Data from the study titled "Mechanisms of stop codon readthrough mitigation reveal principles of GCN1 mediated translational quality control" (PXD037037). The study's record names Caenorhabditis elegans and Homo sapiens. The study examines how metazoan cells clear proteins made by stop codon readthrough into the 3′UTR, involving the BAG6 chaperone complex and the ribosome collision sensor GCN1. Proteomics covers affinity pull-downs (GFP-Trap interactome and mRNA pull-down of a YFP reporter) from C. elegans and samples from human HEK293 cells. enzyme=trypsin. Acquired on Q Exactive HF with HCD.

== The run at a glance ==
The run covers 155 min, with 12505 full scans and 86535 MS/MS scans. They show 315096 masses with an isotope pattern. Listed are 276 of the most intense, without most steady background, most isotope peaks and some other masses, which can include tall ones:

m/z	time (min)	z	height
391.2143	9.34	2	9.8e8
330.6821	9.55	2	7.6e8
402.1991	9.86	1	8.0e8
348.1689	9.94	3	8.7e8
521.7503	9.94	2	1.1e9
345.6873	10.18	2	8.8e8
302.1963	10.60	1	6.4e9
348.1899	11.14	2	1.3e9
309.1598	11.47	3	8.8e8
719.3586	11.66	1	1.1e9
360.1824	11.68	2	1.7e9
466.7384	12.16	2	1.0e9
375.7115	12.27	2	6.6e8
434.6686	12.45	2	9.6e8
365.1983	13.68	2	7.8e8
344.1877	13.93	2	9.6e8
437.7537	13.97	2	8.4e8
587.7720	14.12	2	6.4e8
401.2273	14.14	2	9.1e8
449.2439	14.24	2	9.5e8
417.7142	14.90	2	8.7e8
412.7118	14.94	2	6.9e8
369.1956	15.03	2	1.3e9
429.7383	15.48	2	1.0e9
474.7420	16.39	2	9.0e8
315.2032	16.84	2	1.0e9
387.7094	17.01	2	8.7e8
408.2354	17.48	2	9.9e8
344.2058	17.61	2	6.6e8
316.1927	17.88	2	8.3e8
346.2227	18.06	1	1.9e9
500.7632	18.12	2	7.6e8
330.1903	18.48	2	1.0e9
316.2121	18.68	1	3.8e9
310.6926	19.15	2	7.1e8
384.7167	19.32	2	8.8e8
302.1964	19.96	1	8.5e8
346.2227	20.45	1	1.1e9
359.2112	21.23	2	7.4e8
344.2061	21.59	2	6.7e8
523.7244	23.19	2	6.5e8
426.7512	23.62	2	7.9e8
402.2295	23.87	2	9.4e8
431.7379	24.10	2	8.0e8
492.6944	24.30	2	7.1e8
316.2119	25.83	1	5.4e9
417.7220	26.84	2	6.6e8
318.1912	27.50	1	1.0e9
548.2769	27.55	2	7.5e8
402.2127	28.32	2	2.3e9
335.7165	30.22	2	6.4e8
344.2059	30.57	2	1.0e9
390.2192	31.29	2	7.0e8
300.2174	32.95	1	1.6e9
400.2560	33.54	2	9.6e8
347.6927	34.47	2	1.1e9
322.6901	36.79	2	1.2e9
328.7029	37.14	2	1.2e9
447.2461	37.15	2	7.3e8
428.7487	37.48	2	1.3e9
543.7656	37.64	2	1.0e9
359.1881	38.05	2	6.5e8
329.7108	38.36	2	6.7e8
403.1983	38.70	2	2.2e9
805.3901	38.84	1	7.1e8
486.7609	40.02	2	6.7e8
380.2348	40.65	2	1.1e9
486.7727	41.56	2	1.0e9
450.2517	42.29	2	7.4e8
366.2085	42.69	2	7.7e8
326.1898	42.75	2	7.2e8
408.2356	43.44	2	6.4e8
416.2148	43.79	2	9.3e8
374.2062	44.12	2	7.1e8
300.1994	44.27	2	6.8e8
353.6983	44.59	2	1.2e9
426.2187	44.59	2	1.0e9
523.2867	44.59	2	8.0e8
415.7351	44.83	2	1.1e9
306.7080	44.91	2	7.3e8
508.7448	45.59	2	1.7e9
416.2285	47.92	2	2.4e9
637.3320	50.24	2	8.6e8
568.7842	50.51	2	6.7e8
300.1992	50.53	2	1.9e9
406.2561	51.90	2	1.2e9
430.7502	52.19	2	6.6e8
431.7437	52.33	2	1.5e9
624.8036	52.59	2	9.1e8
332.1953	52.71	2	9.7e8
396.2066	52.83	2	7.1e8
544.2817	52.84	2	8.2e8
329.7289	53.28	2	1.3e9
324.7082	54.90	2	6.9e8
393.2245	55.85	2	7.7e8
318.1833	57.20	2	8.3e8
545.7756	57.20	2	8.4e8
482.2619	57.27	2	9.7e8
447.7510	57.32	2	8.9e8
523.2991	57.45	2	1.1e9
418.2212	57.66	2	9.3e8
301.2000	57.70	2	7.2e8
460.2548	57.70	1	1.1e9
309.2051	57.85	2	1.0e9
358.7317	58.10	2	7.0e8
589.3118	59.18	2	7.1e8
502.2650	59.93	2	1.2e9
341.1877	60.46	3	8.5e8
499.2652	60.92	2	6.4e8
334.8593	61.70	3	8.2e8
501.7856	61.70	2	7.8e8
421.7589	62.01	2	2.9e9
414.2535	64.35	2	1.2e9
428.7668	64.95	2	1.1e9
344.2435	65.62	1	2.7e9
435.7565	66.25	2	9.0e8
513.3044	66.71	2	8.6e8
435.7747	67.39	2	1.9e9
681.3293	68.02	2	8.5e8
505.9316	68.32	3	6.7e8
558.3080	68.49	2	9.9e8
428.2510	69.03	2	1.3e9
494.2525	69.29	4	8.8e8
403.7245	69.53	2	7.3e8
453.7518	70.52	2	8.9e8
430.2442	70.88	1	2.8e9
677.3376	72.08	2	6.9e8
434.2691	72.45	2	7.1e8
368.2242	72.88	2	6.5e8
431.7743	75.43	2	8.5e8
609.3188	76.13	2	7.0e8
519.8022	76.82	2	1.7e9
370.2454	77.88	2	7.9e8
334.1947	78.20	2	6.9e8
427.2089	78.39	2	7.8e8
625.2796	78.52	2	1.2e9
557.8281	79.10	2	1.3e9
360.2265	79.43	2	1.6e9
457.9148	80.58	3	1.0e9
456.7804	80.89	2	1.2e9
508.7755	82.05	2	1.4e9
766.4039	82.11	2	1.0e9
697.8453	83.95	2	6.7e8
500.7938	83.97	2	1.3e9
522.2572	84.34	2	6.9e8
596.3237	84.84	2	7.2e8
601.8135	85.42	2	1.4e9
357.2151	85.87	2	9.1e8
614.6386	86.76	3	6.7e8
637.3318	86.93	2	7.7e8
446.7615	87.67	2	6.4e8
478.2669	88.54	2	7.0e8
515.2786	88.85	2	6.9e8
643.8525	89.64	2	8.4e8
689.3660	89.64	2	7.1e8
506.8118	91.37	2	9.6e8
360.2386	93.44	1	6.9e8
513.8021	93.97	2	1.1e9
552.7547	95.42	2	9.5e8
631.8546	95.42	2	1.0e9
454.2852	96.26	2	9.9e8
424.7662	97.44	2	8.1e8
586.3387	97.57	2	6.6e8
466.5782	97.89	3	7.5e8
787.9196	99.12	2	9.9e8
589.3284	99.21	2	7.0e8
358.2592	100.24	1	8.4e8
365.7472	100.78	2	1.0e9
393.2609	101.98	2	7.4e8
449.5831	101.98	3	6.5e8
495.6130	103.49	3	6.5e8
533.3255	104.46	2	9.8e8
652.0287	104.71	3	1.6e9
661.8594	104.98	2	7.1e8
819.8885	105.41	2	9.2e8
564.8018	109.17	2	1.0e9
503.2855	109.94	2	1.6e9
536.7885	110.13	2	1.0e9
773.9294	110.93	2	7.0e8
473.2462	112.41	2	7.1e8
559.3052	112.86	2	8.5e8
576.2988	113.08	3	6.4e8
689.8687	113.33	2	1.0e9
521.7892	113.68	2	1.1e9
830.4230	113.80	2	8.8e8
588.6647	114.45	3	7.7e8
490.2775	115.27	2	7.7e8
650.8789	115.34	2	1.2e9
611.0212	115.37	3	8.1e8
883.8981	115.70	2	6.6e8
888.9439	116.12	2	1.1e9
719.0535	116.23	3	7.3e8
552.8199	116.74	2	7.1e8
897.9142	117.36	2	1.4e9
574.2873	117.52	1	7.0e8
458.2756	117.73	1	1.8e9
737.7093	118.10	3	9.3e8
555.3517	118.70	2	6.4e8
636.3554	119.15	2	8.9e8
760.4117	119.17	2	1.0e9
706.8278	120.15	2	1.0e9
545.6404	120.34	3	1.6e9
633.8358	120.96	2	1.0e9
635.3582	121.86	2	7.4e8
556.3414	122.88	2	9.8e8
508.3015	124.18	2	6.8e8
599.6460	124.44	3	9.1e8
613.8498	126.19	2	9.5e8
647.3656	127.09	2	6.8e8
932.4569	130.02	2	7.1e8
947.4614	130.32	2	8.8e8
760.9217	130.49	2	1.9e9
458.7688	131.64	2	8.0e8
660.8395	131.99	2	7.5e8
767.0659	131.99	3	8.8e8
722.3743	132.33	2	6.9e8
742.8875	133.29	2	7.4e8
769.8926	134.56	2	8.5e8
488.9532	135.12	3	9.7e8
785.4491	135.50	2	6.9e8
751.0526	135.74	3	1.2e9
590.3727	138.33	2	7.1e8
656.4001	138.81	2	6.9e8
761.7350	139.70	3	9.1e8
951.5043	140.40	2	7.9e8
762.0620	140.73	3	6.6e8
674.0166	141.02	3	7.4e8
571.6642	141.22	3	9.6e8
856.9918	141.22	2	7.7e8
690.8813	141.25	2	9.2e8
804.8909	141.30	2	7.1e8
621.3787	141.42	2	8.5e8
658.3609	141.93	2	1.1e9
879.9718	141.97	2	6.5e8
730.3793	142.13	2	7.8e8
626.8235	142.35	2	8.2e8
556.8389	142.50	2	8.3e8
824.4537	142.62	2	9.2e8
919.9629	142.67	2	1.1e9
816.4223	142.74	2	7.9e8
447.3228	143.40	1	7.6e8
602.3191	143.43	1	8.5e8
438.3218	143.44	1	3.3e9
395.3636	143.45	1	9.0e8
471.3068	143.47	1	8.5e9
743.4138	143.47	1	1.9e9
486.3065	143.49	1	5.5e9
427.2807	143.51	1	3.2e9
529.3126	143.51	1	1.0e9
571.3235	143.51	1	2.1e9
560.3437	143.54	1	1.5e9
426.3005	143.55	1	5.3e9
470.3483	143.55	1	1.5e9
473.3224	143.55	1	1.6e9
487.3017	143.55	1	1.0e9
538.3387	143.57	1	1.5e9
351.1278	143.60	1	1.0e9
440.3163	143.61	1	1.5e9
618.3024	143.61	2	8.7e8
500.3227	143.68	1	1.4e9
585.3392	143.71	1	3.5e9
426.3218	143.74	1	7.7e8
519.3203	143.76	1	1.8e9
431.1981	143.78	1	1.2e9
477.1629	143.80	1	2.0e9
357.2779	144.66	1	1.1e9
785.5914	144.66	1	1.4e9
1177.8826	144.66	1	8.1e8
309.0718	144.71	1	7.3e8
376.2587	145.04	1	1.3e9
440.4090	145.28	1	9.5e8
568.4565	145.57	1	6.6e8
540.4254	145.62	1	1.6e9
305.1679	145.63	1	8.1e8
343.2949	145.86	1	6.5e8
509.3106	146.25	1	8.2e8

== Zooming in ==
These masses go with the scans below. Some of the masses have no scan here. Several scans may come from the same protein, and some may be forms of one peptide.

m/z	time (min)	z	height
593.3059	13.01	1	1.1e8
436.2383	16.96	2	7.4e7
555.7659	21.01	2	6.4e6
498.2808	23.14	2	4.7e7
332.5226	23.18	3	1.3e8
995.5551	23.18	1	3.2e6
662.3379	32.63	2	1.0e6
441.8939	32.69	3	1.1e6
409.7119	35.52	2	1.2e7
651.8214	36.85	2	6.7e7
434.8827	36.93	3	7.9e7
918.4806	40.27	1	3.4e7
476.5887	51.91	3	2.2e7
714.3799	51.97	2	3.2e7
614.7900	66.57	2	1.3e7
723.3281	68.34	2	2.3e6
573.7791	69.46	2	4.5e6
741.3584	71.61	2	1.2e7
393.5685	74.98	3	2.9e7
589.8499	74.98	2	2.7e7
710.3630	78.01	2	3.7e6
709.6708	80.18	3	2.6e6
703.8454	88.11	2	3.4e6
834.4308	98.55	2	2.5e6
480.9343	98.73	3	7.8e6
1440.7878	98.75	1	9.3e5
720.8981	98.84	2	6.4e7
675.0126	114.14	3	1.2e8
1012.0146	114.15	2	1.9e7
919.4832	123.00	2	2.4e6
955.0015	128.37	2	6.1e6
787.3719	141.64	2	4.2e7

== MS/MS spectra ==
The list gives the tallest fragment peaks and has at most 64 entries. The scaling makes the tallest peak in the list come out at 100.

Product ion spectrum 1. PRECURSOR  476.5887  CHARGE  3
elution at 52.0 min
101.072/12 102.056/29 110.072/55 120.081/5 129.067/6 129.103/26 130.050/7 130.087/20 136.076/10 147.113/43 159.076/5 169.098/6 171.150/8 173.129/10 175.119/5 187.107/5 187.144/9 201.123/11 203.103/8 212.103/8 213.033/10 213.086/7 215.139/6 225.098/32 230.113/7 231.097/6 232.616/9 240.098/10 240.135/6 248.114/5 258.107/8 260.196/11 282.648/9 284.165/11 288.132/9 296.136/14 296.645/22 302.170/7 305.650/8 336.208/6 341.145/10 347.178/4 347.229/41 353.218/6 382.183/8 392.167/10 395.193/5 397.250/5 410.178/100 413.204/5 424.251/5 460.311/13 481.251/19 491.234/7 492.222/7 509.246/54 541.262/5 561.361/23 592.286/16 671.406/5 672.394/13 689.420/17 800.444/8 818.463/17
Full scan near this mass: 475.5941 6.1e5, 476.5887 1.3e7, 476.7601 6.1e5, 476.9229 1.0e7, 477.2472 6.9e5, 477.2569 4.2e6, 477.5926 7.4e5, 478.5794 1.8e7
Ions assigned:
147.113,y1 +K
260.196,y2 +I
347.229,y3 +S
460.311,y4 +I
561.361,y5 +T
689.420,y6 +Q
818.463,y7 +E
225.098,b2 +HS
296.136,b3 +A
410.178,b4 +N
509.246,b5 +V
305.650,b6++ +T
541.262,b10++
129.103,y1-H2O
130.087,y1-NH3
671.406,y6-H2O
672.394,y6-NH3
336.208,y6-H2O++
800.444,y7-H2O
392.167,b4-H2O
491.234,b5-H2O
492.222,b5-NH3
592.286,b6-H2O
296.645,b6-H2O++
382.183,a4
481.251,a5
159.076,int(SA)
173.129,int(VT-CO)
187.144,int(TI-CO)
201.123,int(VT)
203.103,int(TE-CO)
212.103,int(QT-H2O)
213.086,int(TE-H2O)
215.139,int(TI)
230.113,int(QT)
231.097,int(TE)
240.098,int(EQ-H2O)
258.107,int(EQ)
302.170,int(TIS)
101.072,imm Q
102.056,imm E
110.072,imm H
Suggested sequence: HSANVTEQTISIK (0.99)

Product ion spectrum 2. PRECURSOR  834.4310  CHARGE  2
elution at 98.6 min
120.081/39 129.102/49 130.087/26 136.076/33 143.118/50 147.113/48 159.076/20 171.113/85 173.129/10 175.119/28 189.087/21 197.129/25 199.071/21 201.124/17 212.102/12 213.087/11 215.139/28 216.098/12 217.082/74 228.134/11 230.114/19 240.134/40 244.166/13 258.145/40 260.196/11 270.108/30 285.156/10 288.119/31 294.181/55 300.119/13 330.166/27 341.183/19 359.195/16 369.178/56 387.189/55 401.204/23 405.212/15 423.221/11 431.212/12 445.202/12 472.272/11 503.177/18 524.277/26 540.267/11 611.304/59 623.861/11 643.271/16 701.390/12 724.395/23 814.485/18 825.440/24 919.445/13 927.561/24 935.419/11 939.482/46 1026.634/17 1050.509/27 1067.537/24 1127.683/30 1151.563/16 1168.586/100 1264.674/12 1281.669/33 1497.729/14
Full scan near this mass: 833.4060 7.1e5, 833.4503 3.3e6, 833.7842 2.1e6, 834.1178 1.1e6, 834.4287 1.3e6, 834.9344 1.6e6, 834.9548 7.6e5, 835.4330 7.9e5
Ions assigned:
147.113,y1 +K
294.181,y2 +F
423.221,y3 +E
524.277,y4 +T
611.304,y5 +S
724.395,y6 +L
825.440,y7 +T
939.482,y8 +N
1067.537,y9 +Q
1168.586,y10 +T
1281.669,y11 +I
171.113,b2 +VA
258.145,b3 +S
387.189,b4 +E
129.102,y1-H2O
130.087,y1-NH3
405.212,y3-H2O
1050.509,y9-NH3
1151.563,y10-NH3
240.134,b3-H2O
369.178,b4-H2O
143.118,a2
359.195,a4
159.076,int(AS)
173.129,int(LS-CO)
189.087,int(ST)
197.129,int(IT-H2O)
199.071,int(SE-H2O)
201.124,int(LS)
212.102,int(TQ-H2O)
215.139,int(IT)
216.098,int(NT)
217.082,int(SE)
230.114,int(TQ)
270.108,int(ASE-H2O)
288.119,int(ASE)
330.166,int(SEI)
401.204,int(ASEI)
431.212,int(SEIT)
445.202,int(TQNT)
120.081,imm F
Suggested sequence: VASEITQNTLSTEFK (0.99)

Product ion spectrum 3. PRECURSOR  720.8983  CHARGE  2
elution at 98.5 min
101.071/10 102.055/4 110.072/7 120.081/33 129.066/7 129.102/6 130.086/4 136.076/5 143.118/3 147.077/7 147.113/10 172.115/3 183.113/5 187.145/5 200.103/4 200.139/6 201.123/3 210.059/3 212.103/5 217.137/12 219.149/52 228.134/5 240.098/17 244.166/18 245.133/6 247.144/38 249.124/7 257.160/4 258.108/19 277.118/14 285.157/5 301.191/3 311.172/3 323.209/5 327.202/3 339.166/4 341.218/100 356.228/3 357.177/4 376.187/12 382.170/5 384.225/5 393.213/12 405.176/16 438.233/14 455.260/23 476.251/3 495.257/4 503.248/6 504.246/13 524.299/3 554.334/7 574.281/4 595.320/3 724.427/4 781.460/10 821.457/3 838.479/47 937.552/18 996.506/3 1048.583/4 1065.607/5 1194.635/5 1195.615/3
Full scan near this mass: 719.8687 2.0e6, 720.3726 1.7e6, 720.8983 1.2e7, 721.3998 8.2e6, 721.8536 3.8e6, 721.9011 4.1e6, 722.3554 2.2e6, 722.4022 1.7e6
Ions assigned:
147.113,y1 +K
244.166,y2 +P
341.218,y3 +P
455.260,y4 +N
554.334,y5 +V
781.460,y8 +GGL
838.479,y9 +G
937.552,y10 +V
1065.607,y11 +Q
247.144,b2 +VF
376.187,b3 +E
504.246,b4 +Q
129.102,y1-H2O
130.086,y1-NH3
323.209,y3-H2O
438.233,y4-NH3
821.457,y9-NH3
1048.583,y11-NH3
219.149,a2
476.251,a4
200.139,int(QV-CO)
212.103,int(NP)
228.134,int(QV)
240.098,int(EQ-H2O)
249.124,int(FE-CO)
258.108,int(EQ)
277.118,int(FE)
285.157,int(QVG)
311.172,int(VNP)
327.202,int(LVN)
339.166,int(EQV-H2O)
357.177,int(EQV)
384.225,int(GLVN)
405.176,int(FEQ)
101.071,imm Q
102.055,imm E
120.081,imm F
Suggested sequence: VFEQVGGGLVNPPK (0.99)

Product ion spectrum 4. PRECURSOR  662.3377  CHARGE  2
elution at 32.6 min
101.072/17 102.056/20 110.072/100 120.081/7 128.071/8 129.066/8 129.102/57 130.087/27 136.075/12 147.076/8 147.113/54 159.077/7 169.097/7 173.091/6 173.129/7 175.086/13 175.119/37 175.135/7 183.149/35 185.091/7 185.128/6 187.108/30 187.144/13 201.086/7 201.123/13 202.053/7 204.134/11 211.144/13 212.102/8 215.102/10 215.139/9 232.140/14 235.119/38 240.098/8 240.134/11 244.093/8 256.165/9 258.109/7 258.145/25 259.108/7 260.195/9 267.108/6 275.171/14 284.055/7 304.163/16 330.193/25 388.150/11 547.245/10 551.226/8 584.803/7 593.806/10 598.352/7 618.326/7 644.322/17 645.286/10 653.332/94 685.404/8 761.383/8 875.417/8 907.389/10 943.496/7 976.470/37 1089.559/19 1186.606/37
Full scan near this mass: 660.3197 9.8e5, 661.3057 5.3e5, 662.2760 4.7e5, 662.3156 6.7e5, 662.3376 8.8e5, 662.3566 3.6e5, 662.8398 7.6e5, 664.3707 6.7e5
Ions assigned:
175.119,y1 +R
304.163,y2 +E
761.383,y6
875.417,y7 +N
976.470,y8 +T
1089.559,y9 +I
1186.606,y10 +P
593.806,y10++
235.119,b2 +HP
584.803,y10-H2O++
330.193,b3-H2O
653.332,precursor-H2O++
183.149,int(PI-CO)
187.144,int(IT-CO)
211.144,int(PI)
215.139,int(IT)
102.056,imm E
110.072,imm H
Suggested sequence: HPITNLNTEER (0.99)

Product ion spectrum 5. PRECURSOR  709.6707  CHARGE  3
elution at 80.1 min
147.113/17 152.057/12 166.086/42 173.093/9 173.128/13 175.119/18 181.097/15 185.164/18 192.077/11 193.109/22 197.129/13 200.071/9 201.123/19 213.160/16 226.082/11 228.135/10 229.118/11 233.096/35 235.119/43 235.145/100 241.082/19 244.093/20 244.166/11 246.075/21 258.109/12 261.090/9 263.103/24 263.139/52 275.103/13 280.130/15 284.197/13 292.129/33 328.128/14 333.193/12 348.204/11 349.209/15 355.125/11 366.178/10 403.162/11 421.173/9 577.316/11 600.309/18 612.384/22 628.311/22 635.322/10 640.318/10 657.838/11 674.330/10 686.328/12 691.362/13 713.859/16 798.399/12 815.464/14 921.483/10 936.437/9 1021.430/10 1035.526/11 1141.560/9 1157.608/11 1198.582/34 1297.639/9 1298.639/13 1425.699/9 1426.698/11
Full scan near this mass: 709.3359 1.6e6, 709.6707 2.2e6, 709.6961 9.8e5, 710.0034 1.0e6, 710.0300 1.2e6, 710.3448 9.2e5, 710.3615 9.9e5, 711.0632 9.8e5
Ions assigned:
166.086,y1 +F
280.130,y2 +N
263.139,b2 +YV
628.311,b5 +VEH
1198.582,b10
1297.639,b11 +V
1425.699,b12 +Q
263.103,y2-NH3
640.318,b11-H2O++
235.145,a2
366.178,int(VEH)
403.162,int(YQE-H2O)
421.173,int(YQE)
1298.639,b11 isotope
1426.698,b12 isotope
Suggested sequence: YVVEHPKDETVQYQENF isolated at M+2 (0.90)

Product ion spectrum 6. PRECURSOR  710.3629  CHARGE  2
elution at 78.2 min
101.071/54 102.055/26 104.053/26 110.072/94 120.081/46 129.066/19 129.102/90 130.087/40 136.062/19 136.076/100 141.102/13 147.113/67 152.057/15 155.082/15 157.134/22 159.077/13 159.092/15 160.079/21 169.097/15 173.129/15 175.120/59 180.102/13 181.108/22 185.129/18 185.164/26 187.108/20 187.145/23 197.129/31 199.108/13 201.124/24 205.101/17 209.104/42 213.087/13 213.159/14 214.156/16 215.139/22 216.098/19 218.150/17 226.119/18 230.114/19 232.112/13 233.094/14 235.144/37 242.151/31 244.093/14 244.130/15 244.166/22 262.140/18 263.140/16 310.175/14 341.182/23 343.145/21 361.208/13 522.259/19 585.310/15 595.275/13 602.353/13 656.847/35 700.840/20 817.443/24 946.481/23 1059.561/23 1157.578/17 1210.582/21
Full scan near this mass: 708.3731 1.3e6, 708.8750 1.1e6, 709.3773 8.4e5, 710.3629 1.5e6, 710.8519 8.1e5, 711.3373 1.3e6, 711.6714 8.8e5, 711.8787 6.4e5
Ions assigned:
147.113,y1 +K
262.140,y2 +D
361.208,y3 +V
602.353,y5 +LQ
817.443,y7 +SQ
946.481,y8 +E
1059.561,y9 +L
233.094,b2 +MT
129.102,y1-H2O
130.087,y1-NH3
244.130,y2-H2O
585.310,y10-H2O++
343.145,b3-H2O
205.101,a2
101.071,imm Q
102.055,imm E
104.053,imm M
Suggested sequence: MTQLESQLQVDK (0.99)

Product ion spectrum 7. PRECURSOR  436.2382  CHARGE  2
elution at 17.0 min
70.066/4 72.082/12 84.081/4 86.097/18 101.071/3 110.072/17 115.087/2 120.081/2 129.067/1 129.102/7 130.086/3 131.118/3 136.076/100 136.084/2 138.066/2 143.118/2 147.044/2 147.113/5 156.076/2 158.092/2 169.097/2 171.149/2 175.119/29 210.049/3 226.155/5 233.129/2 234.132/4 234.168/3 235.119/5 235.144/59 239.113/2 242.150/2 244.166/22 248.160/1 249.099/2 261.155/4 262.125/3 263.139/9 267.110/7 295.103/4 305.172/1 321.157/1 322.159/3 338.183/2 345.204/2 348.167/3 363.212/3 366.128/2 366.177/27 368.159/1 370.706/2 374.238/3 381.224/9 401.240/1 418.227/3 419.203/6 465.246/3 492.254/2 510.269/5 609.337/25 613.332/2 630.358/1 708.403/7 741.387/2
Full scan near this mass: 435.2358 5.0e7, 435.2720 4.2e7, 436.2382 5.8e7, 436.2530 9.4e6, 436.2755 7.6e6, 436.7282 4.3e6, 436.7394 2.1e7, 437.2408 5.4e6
Ions assigned:
147.113,y1 +K
244.166,y2 +P
381.224,y3 +H
510.269,y4 +E
609.337,y5 +V
305.172,y5++
708.403,y6 +V
263.139,b2 +YV
129.102,y1-H2O
130.086,y1-NH3
226.155,y2-H2O
363.212,y3-H2O
492.254,y4-H2O
235.144,a2
235.119,int(HP)
239.113,int(EH-CO)
249.099,int(EH-H2O)
267.110,int(EH)
348.167,int(VEH-H2O)
366.177,int(VEH)
465.246,int(VVEH)
70.066,imm P
72.082,imm V
84.081,imm K-NH3
110.072,imm H
136.076,imm Y
Suggested sequence: YVVEHPK (0.99)

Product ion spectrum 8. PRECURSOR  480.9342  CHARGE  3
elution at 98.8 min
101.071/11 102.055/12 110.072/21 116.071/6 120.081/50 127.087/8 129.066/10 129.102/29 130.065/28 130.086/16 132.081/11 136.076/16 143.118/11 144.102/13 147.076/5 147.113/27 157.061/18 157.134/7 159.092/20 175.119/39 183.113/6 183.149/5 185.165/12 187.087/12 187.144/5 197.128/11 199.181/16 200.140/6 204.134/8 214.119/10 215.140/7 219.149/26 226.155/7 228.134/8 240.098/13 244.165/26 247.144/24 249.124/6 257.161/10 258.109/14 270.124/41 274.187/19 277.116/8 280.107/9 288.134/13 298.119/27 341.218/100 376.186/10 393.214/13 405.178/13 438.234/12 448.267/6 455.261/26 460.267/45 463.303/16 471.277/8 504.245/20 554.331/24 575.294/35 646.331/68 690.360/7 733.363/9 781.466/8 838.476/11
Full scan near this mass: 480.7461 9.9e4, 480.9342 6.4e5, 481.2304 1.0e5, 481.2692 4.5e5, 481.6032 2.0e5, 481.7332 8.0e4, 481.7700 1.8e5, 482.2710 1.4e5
Same neutral mass as scan 3, at another charge and at about the same time. Recurring here: scan 3's b3, b4, y1, y2, y3, y4, y5 and y9.
Ions assigned:
147.113,y1 +K
244.165,y2 +P
341.218,y3 +P
455.261,y4 +N
228.134,y4++
554.331,y5 +V
838.476,y9
247.144,b2 +VF
376.186,b3 +E
504.245,b4 +Q
129.102,y1-H2O
130.086,y1-NH3
226.155,y2-H2O
438.234,y4-NH3
219.149,a2
214.119,int(VGG)
405.178,int(FEQ)
101.071,imm Q
102.055,imm E
120.081,imm F
Suggested sequence: VFEQVGGGLVNPPK (0.99)

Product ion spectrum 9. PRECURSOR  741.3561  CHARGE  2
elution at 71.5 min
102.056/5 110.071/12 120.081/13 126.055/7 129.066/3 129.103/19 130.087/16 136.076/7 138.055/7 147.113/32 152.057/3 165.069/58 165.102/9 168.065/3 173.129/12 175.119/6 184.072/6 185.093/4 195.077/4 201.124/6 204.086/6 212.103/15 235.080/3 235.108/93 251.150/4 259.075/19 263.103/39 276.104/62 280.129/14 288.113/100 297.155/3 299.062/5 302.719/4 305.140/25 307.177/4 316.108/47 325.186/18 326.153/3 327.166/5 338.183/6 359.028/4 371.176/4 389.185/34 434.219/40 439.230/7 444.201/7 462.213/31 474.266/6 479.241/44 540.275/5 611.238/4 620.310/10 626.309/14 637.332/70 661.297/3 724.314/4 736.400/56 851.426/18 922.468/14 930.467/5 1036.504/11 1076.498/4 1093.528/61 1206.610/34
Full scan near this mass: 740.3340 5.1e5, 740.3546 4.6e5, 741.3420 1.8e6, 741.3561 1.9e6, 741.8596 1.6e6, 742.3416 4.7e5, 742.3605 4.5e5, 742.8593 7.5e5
Ions assigned:
338.183,y2 +RY
439.230,y3 +T
540.275,y4 +T
637.332,y5 +P
736.400,y6 +V
851.426,y7 +D
922.468,y8 +A
1036.504,y9 +N
1093.528,y10 +G
1206.610,y11 +L
276.104,b2 +M(+15.99)Q
389.185,b3 +L
620.310,y5-NH3
1076.498,y10-NH3
212.103,b2-CH4SO
259.075,b2-NH3
325.186,b3-CH4SO
371.176,b3-H2O
136.076,imm Y
Suggested sequence: M(+15.99)QLGNADVPTTRY (0.99)

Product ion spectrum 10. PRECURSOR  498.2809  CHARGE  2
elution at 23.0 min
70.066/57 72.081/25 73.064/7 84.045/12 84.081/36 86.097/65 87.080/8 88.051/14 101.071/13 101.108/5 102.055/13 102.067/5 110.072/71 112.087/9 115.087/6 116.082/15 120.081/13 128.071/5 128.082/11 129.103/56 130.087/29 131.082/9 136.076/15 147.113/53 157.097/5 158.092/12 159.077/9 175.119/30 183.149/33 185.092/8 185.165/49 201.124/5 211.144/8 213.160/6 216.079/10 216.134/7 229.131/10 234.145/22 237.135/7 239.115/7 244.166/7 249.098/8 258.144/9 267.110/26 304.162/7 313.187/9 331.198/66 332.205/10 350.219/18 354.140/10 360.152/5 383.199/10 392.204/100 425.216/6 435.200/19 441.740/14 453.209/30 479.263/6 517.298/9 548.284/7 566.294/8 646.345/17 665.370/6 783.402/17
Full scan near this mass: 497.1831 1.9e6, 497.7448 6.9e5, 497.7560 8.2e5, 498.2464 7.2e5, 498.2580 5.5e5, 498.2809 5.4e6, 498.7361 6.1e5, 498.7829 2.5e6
Ions assigned:
147.113,y1 +K
234.145,y2 +S
331.198,y3 +P
517.298,y5 +SV
646.345,y6 +E
783.402,y7 +H
392.204,y7++
441.740,y8++ +V
213.160,b2 +LV
350.219,b3 +H
479.263,b4 +E
566.294,b5 +S
129.103,y1-H2O
130.087,y1-NH3
216.134,y2-H2O
313.187,y3-H2O
383.199,y7-H2O++
332.205,b3-H2O
548.284,b5-H2O
185.165,a2
157.097,int(PS-CO)
185.092,int(PS)
237.135,int(VH)
239.115,int(HE-CO)
249.098,int(HE-H2O)
267.110,int(HE)
354.140,int(HES)
453.209,int(VHES)
70.066,imm P
72.081,imm V
84.045,imm E-H2O
84.081,imm K-NH3
86.097,imm L/I
101.108,imm K
102.055,imm E
110.072,imm H
Suggested sequence: LVHESVPSK (0.99)

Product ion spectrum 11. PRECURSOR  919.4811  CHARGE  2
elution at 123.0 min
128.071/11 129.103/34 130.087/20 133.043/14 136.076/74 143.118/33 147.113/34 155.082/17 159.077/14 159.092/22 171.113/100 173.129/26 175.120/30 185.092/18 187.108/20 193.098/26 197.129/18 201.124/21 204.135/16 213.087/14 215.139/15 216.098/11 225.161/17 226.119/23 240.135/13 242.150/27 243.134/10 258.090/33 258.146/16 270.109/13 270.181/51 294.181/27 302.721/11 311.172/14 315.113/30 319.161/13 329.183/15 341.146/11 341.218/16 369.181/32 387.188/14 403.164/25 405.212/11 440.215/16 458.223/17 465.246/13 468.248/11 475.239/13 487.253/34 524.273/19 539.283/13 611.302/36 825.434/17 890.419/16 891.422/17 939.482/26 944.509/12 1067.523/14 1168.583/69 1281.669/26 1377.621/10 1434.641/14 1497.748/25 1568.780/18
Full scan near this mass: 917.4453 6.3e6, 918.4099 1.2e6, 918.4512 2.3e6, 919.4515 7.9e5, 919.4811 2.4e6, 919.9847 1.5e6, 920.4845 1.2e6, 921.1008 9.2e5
Against scan 2, this peptide measures about 170.10 Da heavier. Recurring here: that scan's y1, y2, y4, y5, y7, y8, y10 and y11.
Ions assigned:
147.113,y1 +K
294.181,y2 +F
524.273,y4 +TE
611.302,y5 +S
825.434,y7 +TL
939.482,y8 +N
1168.583,y10 +TQ
1281.669,y11 +I
1497.748,y13 +SE
1568.780,y14 +A
171.113,b2 +VA
270.181,b3 +V
341.218,b4 +A
129.103,y1-H2O
130.087,y1-NH3
405.212,y3-H2O
539.283,b6-H2O
143.118,a2
240.135,int(VAS-H2O)
242.150,int(AVA)
258.146,int(VAS)
311.172,int(NTL-H2O)
329.183,int(NTL)
387.188,int(VASE)
Suggested sequence: VAVASEITQNTLSTEFK (0.99)

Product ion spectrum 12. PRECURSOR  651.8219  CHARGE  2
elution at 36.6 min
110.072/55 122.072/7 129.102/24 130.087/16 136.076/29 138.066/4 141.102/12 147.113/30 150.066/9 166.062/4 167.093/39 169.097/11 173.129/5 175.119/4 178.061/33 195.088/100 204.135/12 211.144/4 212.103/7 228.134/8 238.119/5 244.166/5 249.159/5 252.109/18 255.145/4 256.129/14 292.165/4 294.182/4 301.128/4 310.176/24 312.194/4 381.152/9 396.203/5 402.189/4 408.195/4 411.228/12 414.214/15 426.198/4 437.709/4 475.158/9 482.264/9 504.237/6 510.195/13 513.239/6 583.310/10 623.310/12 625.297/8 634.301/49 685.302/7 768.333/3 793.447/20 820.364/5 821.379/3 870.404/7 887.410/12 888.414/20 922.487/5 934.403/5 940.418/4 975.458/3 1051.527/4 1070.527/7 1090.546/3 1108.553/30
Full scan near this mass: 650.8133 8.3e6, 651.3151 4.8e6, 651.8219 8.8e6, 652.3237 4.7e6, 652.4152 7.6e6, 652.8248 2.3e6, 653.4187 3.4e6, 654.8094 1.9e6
Ions assigned:
147.113,y1 +K
310.176,y2 +Y
411.228,y3 +T
482.264,y4 +A
583.310,y5 +T
793.447,y7 +PL
922.487,y8 +E
1051.527,y9 +E
1108.553,y10 +G
623.310,y11++ +H
195.088,b2 +GH
252.109,b3 +G
381.152,b4 +E
510.195,b5 +E
821.379,b8 +PLT
129.102,y1-H2O
130.087,y1-NH3
292.165,y2-H2O
1090.546,y10-H2O
402.189,b8-H2O++
437.709,b9-H2O++
975.458,b10-H2O
167.093,a2
211.144,int(PL)
294.182,int(PLT-H2O)
312.194,int(PLT)
110.072,imm H
136.076,imm Y
Suggested sequence: GHGEEPLTATYK (0.99)

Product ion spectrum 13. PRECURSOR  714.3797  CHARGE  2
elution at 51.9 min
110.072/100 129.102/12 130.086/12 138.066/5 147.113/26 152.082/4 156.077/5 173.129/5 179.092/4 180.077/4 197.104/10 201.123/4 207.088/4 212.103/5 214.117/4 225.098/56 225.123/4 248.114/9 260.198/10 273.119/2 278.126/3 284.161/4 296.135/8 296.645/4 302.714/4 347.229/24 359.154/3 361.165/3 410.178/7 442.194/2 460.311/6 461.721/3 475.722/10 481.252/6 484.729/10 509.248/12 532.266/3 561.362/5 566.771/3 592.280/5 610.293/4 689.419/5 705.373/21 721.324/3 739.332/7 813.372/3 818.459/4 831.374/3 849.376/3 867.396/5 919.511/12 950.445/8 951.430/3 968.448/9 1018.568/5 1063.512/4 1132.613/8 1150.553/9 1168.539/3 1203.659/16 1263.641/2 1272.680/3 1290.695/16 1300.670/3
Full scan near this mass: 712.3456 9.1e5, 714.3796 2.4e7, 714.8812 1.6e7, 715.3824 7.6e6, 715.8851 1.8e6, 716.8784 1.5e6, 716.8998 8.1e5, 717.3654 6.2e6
The same neutral mass as scan 1, in a different charge state and at about the same time. Shared peaks include that scan's b5, y1, y2, y3, y4, y5, y6 and y7.
Ions assigned:
147.113,y1 +K
260.198,y2 +I
347.229,y3 +S
460.311,y4 +I
561.362,y5 +T
689.419,y6 +Q
818.459,y7 +E
919.511,y8 +T
1018.568,y9 +V
1132.613,y10 +N
1203.659,y11 +A
1290.695,y12 +S
225.098,b2 +HS
296.135,b3 +A
410.178,b4 +N
509.248,b5 +V
610.293,b6 +T
739.332,b7 +E
867.396,b8 +Q
968.448,b9 +T
484.729,b9++
129.102,y1-H2O
130.086,y1-NH3
1272.680,y12-H2O
207.088,b2-H2O
278.126,b3-H2O
592.280,b6-H2O
296.645,b6-H2O++
721.324,b7-H2O
361.165,b7-H2O++
849.376,b8-H2O
950.445,b9-H2O
951.430,b9-NH3
475.722,b9-H2O++
1063.512,b10-H2O
532.266,b10-H2O++
1150.553,b11-H2O
1263.641,b12-H2O
197.104,a2
481.252,a5
705.373,precursor-H2O++
173.129,int(VT-CO)
201.123,int(VT)
214.117,int(NV)
273.119,int(SAN)
359.154,int(TEQ)
110.072,imm H
Suggested sequence: HSANVTEQTISIK (0.99)

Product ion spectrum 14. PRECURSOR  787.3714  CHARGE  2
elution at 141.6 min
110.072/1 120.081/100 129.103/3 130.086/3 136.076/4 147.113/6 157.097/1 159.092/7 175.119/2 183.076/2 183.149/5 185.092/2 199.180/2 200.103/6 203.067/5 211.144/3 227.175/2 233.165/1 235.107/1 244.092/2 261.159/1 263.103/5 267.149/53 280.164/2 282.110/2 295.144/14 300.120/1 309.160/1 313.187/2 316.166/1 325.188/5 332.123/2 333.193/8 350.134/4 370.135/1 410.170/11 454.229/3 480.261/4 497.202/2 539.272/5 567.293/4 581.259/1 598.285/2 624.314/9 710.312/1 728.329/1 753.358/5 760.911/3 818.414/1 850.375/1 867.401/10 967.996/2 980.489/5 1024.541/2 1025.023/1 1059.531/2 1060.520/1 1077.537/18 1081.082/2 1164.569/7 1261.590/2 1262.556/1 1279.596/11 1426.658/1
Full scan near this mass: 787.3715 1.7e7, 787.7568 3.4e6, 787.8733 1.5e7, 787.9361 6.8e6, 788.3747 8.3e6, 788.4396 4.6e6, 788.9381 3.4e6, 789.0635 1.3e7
Ions assigned:
147.113,y1 +K
333.193,y2 +W
480.261,y3 +F
567.293,y4 +S
624.314,y5 +G
753.358,y6 +E
867.401,y7 +N
980.489,y8 +L
1077.537,y9 +P
539.272,y9++
1164.569,y10 +S
1279.596,y11 +D
1426.658,y12 +F
295.144,b2 +FF
410.170,b3 +D
497.202,b4 +S
129.103,y1-H2O
130.086,y1-NH3
316.166,y2-NH3
850.375,y7-NH3
1059.531,y9-H2O
1060.520,y9-NH3
1261.590,y11-H2O
267.149,a2
157.097,int(SP-CO)
183.149,int(PL-CO)
185.092,int(SP)
203.067,int(DS)
211.144,int(PL)
235.107,int(SF)
244.092,int(NE)
263.103,int(FD)
282.110,int(DSP-H2O)
300.120,int(DSP)
325.188,int(PLN)
332.123,int(FDS-H2O)
350.134,int(FDS)
454.229,int(PLNE)
598.285,int(PLNEGS)
120.081,imm F
159.092,imm W
Suggested sequence: FFDSPLNEGSFWK (0.99)

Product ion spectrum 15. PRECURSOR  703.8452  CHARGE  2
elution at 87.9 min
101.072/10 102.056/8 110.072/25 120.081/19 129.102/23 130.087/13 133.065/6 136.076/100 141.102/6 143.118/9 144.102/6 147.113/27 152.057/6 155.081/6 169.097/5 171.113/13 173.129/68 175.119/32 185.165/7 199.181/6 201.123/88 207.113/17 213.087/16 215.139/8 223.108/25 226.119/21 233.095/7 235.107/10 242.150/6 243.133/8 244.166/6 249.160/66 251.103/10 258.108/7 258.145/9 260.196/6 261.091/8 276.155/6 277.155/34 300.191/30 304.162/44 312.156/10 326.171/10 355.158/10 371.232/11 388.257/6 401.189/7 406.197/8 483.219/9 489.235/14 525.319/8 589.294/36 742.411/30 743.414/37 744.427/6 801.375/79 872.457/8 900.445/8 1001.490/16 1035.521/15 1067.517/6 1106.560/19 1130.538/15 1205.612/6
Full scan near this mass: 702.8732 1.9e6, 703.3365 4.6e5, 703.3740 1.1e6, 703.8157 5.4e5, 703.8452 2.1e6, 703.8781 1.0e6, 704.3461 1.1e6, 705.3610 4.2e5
Ions assigned:
175.119,y1 +R
304.162,y2 +E
589.294,y5 +GID
801.375,y7 +PD
401.189,y7++
900.445,y8 +V
1001.490,y9 +T
1130.538,y10 +E
277.155,b2 +YL
406.197,b3 +E
489.235,b4-H2O
249.160,a2
312.156,int(VPD)
102.056,imm E
136.076,imm Y
Suggested sequence: YLETVPDGIDER (0.99)

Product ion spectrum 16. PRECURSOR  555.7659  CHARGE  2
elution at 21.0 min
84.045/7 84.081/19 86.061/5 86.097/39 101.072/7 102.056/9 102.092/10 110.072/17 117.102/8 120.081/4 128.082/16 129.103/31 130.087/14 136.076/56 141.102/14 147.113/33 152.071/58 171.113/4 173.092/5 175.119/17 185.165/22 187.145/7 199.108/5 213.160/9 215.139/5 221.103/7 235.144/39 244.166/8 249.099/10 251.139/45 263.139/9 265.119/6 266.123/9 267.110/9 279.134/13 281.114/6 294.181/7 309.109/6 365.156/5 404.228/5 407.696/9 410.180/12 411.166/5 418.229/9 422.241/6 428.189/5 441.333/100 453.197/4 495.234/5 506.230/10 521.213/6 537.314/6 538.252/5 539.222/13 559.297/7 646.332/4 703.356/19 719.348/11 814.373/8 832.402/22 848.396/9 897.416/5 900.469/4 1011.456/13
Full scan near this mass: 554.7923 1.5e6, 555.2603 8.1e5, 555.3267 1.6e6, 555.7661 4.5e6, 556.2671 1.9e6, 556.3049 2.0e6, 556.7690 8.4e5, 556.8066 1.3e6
Ions assigned: no assignments
Suggested sequence: no peptide assigned

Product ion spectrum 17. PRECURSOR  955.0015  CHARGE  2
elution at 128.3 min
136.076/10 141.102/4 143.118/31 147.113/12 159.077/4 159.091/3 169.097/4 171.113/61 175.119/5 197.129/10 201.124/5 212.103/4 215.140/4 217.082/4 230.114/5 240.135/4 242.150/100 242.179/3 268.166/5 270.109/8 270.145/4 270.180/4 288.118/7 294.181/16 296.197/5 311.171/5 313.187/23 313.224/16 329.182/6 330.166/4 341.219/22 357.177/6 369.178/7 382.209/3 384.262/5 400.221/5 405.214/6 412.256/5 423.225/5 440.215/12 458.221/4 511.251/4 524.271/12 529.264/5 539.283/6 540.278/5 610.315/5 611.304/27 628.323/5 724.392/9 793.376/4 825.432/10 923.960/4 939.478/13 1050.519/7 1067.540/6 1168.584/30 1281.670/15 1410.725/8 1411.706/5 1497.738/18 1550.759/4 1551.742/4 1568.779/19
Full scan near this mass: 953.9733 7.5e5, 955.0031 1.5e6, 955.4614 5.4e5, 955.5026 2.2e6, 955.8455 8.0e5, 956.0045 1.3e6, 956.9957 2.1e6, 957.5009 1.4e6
Against scan 11, the neutral mass is about 71.04 Da heavier. Shared peaks include scan 11's y4, y5, y7, y8, y10, y11, y13 and y14. Shifted by that mass: that scan's b2 to 242.150 (b3 here), b3 to 341.219 (b4 here), b4 to 412.256 (b5 here).
Ions assigned:
147.113,y1 +K
294.181,y2 +F
423.225,y3 +E
524.271,y4 +T
611.304,y5 +S
724.392,y6 +L
825.432,y7 +T
939.478,y8 +N
1067.540,y9 +Q
1168.584,y10 +T
1281.670,y11 +I
1497.738,y13 +SE
1568.779,y14 +A
171.113,b2 +AV
242.150,b3 +A
341.219,b4 +V
412.256,b5 +A
405.214,y3-H2O
1050.519,y9-NH3
1550.759,y14-H2O
1551.742,y14-NH3
610.315,b7-H2O
143.118,a2
313.224,a4
384.262,a5
159.077,int(AS)
197.129,int(IT-H2O)
201.124,int(LS)
212.103,int(TQ-H2O)
215.140,int(IT)
217.082,int(SE)
230.114,int(TQ)
270.109,int(ASE-H2O)
270.180,int(VAV)
288.118,int(ASE)
311.171,int(NTL-H2O)
329.182,int(NTL)
330.166,int(SEI)
Suggested sequence: AVAVASEITQNTLSTEFK (0.99)

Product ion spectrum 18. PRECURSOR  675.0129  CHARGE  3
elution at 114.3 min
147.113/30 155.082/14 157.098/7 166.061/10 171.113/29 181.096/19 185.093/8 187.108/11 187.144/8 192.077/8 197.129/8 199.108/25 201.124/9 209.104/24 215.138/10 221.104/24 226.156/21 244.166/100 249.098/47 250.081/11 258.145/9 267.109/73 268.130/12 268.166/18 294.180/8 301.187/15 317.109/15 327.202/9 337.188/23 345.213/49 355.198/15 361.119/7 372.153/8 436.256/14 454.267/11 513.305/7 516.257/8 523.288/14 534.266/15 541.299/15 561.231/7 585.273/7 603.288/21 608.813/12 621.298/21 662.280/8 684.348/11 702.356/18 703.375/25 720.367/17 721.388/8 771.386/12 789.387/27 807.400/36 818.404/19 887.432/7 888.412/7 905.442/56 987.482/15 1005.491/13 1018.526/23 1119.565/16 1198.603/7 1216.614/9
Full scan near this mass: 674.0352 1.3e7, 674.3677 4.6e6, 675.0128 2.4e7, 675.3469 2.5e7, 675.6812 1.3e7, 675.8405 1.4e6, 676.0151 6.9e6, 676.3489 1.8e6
Ions assigned:
147.113,y1 +K
244.166,y2 +P
345.213,y3 +T
703.375,y6 +NML
818.404,y7 +D
905.442,y8 +S
1018.526,y9 +L
1119.565,y10 +T
1216.614,y11 +P
608.813,y11++
267.109,b2 +EH
534.266,b5 +PGL
621.298,b6 +S
720.367,b7 +V
807.400,b8 +S
1005.491,b10 +PT
226.156,y2-H2O
327.202,y3-H2O
887.432,y8-H2O
888.412,y8-NH3
1198.603,y11-H2O
249.098,b2-H2O
516.257,b5-H2O
603.288,b6-H2O
702.356,b7-H2O
789.387,b8-H2O
987.482,b10-H2O
155.082,int(PG)
157.098,int(SP-CO)
171.113,int(GL)
181.096,int(PT-H2O)
185.093,int(SP)
187.108,int(SV)
187.144,int(TL-CO)
197.129,int(TL-H2O)
199.108,int(PT)
201.124,int(LS)
215.138,int(TL)
258.145,int(GLS)
268.166,int(PGL)
317.109,int(SDN)
355.198,int(PGLS)
361.119,int(DNM)
454.267,int(PGLSV)
541.299,int(PGLSVS)
Suggested sequence: EHPGLSVSPTLSDNMLTPK (0.99)

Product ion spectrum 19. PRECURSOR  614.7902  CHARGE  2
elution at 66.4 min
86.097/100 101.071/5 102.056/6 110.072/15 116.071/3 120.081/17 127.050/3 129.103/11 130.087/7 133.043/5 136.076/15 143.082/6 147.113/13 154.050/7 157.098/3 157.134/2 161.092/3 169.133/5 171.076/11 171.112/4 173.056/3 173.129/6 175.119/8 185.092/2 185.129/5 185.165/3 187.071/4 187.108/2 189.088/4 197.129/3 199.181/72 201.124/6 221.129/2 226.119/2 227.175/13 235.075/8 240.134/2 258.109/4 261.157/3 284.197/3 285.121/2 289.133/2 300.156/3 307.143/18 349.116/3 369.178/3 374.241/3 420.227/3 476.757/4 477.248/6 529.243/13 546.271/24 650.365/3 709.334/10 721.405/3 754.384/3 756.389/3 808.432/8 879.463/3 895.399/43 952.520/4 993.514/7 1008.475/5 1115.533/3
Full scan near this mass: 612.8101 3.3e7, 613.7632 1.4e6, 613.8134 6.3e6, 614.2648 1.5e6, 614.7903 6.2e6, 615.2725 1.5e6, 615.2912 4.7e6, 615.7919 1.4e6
Ions assigned: no assignments
Suggested sequence: none found

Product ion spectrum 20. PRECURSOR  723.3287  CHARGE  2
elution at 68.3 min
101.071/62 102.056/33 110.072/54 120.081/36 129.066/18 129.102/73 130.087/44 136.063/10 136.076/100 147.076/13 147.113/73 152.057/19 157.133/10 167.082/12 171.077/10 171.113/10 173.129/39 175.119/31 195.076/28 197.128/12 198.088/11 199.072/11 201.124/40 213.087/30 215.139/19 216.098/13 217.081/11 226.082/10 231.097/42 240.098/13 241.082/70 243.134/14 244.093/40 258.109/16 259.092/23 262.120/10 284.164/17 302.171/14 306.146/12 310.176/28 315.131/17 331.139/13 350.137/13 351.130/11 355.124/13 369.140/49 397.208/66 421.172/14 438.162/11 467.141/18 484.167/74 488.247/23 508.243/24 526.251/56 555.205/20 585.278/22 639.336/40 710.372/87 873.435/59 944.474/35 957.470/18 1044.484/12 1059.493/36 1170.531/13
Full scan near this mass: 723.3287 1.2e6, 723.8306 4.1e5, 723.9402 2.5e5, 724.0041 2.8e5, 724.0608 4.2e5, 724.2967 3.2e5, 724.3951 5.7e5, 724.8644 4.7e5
Ions assigned:
147.113,y1 +K
310.176,y2 +Y
397.208,y3 +S
526.251,y4 +E
639.336,y5 +I
710.372,y6 +A
873.435,y7 +Y
944.474,y8 +A
1059.493,y9 +D
259.092,b2 +EE
129.102,y1-H2O
130.087,y1-NH3
508.243,y4-H2O
1170.531,y10-NH3
585.278,y10-H2O++
241.082,b2-H2O
369.140,b3-H2O
484.167,b4-H2O
555.205,b5-H2O
102.056,a1
231.097,a2
199.072,int(ES-H2O)
215.139,int(IE-CO)
216.098,int(QD-CO)
217.081,int(ES)
240.098,int(EQ-H2O)
243.134,int(IE)
244.093,int(QD)
258.109,int(EQ)
306.146,int(AYA)
315.131,int(QDA)
350.137,int(DAY)
421.172,int(DAYA)
101.071,imm Q
136.076,imm Y
Suggested sequence: EEQDAYAIESYK (0.99)

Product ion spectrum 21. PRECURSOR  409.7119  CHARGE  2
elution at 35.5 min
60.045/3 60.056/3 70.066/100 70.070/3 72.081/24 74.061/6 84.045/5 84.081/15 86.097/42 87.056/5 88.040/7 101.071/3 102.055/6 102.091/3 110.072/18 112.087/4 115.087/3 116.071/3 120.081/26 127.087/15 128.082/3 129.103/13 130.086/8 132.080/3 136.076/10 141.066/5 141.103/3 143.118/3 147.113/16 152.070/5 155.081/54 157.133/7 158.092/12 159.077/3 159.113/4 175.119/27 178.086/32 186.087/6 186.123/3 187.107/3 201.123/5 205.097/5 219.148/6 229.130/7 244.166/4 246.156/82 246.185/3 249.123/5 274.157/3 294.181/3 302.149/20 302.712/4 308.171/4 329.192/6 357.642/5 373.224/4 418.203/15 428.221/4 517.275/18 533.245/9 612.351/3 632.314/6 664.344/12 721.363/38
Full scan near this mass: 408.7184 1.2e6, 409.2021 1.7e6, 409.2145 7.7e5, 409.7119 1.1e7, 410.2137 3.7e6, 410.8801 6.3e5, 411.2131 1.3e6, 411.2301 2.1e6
Ions assigned: no assignments
Suggested sequence: unidentified

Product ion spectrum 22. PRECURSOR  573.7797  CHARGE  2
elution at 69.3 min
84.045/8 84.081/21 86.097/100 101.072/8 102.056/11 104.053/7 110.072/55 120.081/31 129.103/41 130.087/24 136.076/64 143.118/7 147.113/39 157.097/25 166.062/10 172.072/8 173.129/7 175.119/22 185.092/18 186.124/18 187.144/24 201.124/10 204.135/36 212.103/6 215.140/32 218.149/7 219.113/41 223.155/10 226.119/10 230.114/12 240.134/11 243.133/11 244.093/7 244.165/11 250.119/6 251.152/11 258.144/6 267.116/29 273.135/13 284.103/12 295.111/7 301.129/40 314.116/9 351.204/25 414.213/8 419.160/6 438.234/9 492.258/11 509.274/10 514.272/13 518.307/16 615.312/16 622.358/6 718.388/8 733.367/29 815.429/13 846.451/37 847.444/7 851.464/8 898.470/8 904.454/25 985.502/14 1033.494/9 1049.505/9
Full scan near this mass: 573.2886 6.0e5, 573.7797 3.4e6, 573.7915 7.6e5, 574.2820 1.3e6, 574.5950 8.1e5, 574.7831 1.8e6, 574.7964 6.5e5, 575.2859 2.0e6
Ions assigned:
147.113,y1 +K
204.135,y2 +G
351.204,y3 +F
514.272,y4 +Y
615.312,y5 +T
815.429,y7 +SI
1049.505,y9 +SM(+15.99)
185.092,b2 +PS
419.160,b4 +M(+15.99)S
129.103,y1-H2O
130.087,y1-NH3
186.124,y2-H2O
898.470,y8-CH4SO
985.502,y9-CH4SO
314.116,b3-H2O
157.097,a2
84.081,imm K-NH3
86.097,imm L/I
104.053,imm M
120.081,imm F
136.076,imm Y
Suggested sequence: PSM(+15.99)SITYFGK (0.99)

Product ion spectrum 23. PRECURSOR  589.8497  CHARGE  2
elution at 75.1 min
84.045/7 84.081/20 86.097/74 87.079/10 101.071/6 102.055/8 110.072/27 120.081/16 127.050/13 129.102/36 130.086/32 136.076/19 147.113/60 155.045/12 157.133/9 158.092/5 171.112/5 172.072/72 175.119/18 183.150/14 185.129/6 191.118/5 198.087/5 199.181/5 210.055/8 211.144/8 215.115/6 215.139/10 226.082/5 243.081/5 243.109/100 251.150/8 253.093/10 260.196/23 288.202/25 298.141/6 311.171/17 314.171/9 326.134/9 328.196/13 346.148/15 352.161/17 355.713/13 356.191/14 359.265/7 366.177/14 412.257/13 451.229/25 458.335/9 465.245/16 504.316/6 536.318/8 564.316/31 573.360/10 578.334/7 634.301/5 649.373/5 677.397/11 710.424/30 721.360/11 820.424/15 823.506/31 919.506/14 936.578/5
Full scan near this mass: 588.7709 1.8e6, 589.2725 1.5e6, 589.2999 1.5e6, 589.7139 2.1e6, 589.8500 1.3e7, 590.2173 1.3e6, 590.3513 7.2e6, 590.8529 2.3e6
Ions assigned:
147.113,y1 +K
260.196,y2 +I
359.265,y3 +V
458.335,y4 +V
573.360,y5 +D
710.424,y6 +H
355.713,y6++
823.506,y7 +I
412.257,y7++
936.578,y8 +I
504.316,y9++ +A
172.072,b2 +GN
243.109,b3 +A
356.191,b4 +I
721.360,b7 +IHD
820.424,b8 +V
919.506,b9 +V
129.102,y1-H2O
130.086,y1-NH3
155.045,b2-NH3
226.082,b3-NH3
215.115,a3
328.196,a4
157.133,int(AI-CO)
185.129,int(AI)
251.150,int(IH)
253.093,int(HD)
314.171,int(DVV)
352.161,int(HDV)
366.177,int(IHD)
451.229,int(HDVV)
465.245,int(IHDV)
84.081,imm K-NH3
86.097,imm L/I
110.072,imm H
Suggested sequence: GNAIIHDVVIK (0.99)

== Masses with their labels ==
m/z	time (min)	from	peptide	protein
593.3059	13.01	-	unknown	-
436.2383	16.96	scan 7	YVVEHPK	Protein F37C4.5 (O76449)
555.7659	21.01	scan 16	unknown	-
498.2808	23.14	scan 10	LVHESVPSK	Protein F37C4.5 (O76449)
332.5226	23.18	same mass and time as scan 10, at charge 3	LVHESVPSK	Protein F37C4.5 (O76449)
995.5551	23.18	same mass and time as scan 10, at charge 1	LVHESVPSK	Protein F37C4.5 (O76449)
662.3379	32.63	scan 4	HPITNLNTEER	npp-1
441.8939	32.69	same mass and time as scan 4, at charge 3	HPITNLNTEER	npp-1
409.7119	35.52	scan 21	unknown	-
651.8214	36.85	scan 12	GHGEEPLTATYK	nduf-11
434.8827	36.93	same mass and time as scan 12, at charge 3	GHGEEPLTATYK	nduf-11
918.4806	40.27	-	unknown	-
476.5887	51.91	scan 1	HSANVTEQTISIK	Protein F37C4.5 (O76449)
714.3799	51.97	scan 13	HSANVTEQTISIK	Protein F37C4.5 (O76449)
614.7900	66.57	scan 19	unknown	-
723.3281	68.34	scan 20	EEQDAYAIESYK	Acetyl-CoA C-acetyltransferase (Q22101)
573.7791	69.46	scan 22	PSM(+15.99)SITYFGK	Protein F37C4.5 (O76449)
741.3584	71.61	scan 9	M(+15.99)QLGNADVPTTRY	nduf-11
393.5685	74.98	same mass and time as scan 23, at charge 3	GNAIIHDVVIK	Protein F37C4.5 (O76449)
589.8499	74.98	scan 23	GNAIIHDVVIK	Protein F37C4.5 (O76449)
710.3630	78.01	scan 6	MTQLESQLQVDK	npp-1
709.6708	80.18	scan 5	YVVEHPKDETVQYQENF isolated at M+2	Protein F37C4.5 (O76449)
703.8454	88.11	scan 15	YLETVPDGIDER	npp-1
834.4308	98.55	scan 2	VASEITQNTLSTEFK	Protein F37C4.5 (O76449)
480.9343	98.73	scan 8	VFEQVGGGLVNPPK	Protein F37C4.5 (O76449)
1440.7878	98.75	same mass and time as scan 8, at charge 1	VFEQVGGGLVNPPK	Protein F37C4.5 (O76449)
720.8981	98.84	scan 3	VFEQVGGGLVNPPK	Protein F37C4.5 (O76449)
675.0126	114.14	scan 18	EHPGLSVSPTLSDNMLTPK	nduf-11
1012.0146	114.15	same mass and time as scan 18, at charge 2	EHPGLSVSPTLSDNMLTPK	nduf-11
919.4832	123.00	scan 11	VAVASEITQNTLSTEFK	Protein F37C4.5 (O76449)
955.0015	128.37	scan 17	AVAVASEITQNTLSTEFK	Protein F37C4.5 (O76449)
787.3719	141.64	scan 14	FFDSPLNEGSFWK	nduf-11

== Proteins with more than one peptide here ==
- Scans 1, 2, 3, 5, 7, 8, 10, 11, 13, 17, 22 and 23: 10 peptides of Protein F37C4.5 (CELE_ZK1055.7, O76449). These scans cover residues 64-74, 122-135, 242-251, 334-351, 378-386, 462-474 and 554-570 of its 570 residues.
- Scans 4, 6 and 15: 3 peptides of Nucleoporin Nup54 alpha-helical domain-containing protein (npp-1, Q9U3B9). These scans cover residues 336-346, 410-421 and 438-449 of its 639 residues.
- Scans 9, 12, 14 and 18: 4 peptides of Complex I-B14.7 (nduf-11, Q17512). These scans cover residues 2-13, 125-143, 163-175 and 315-327 of its 327 residues.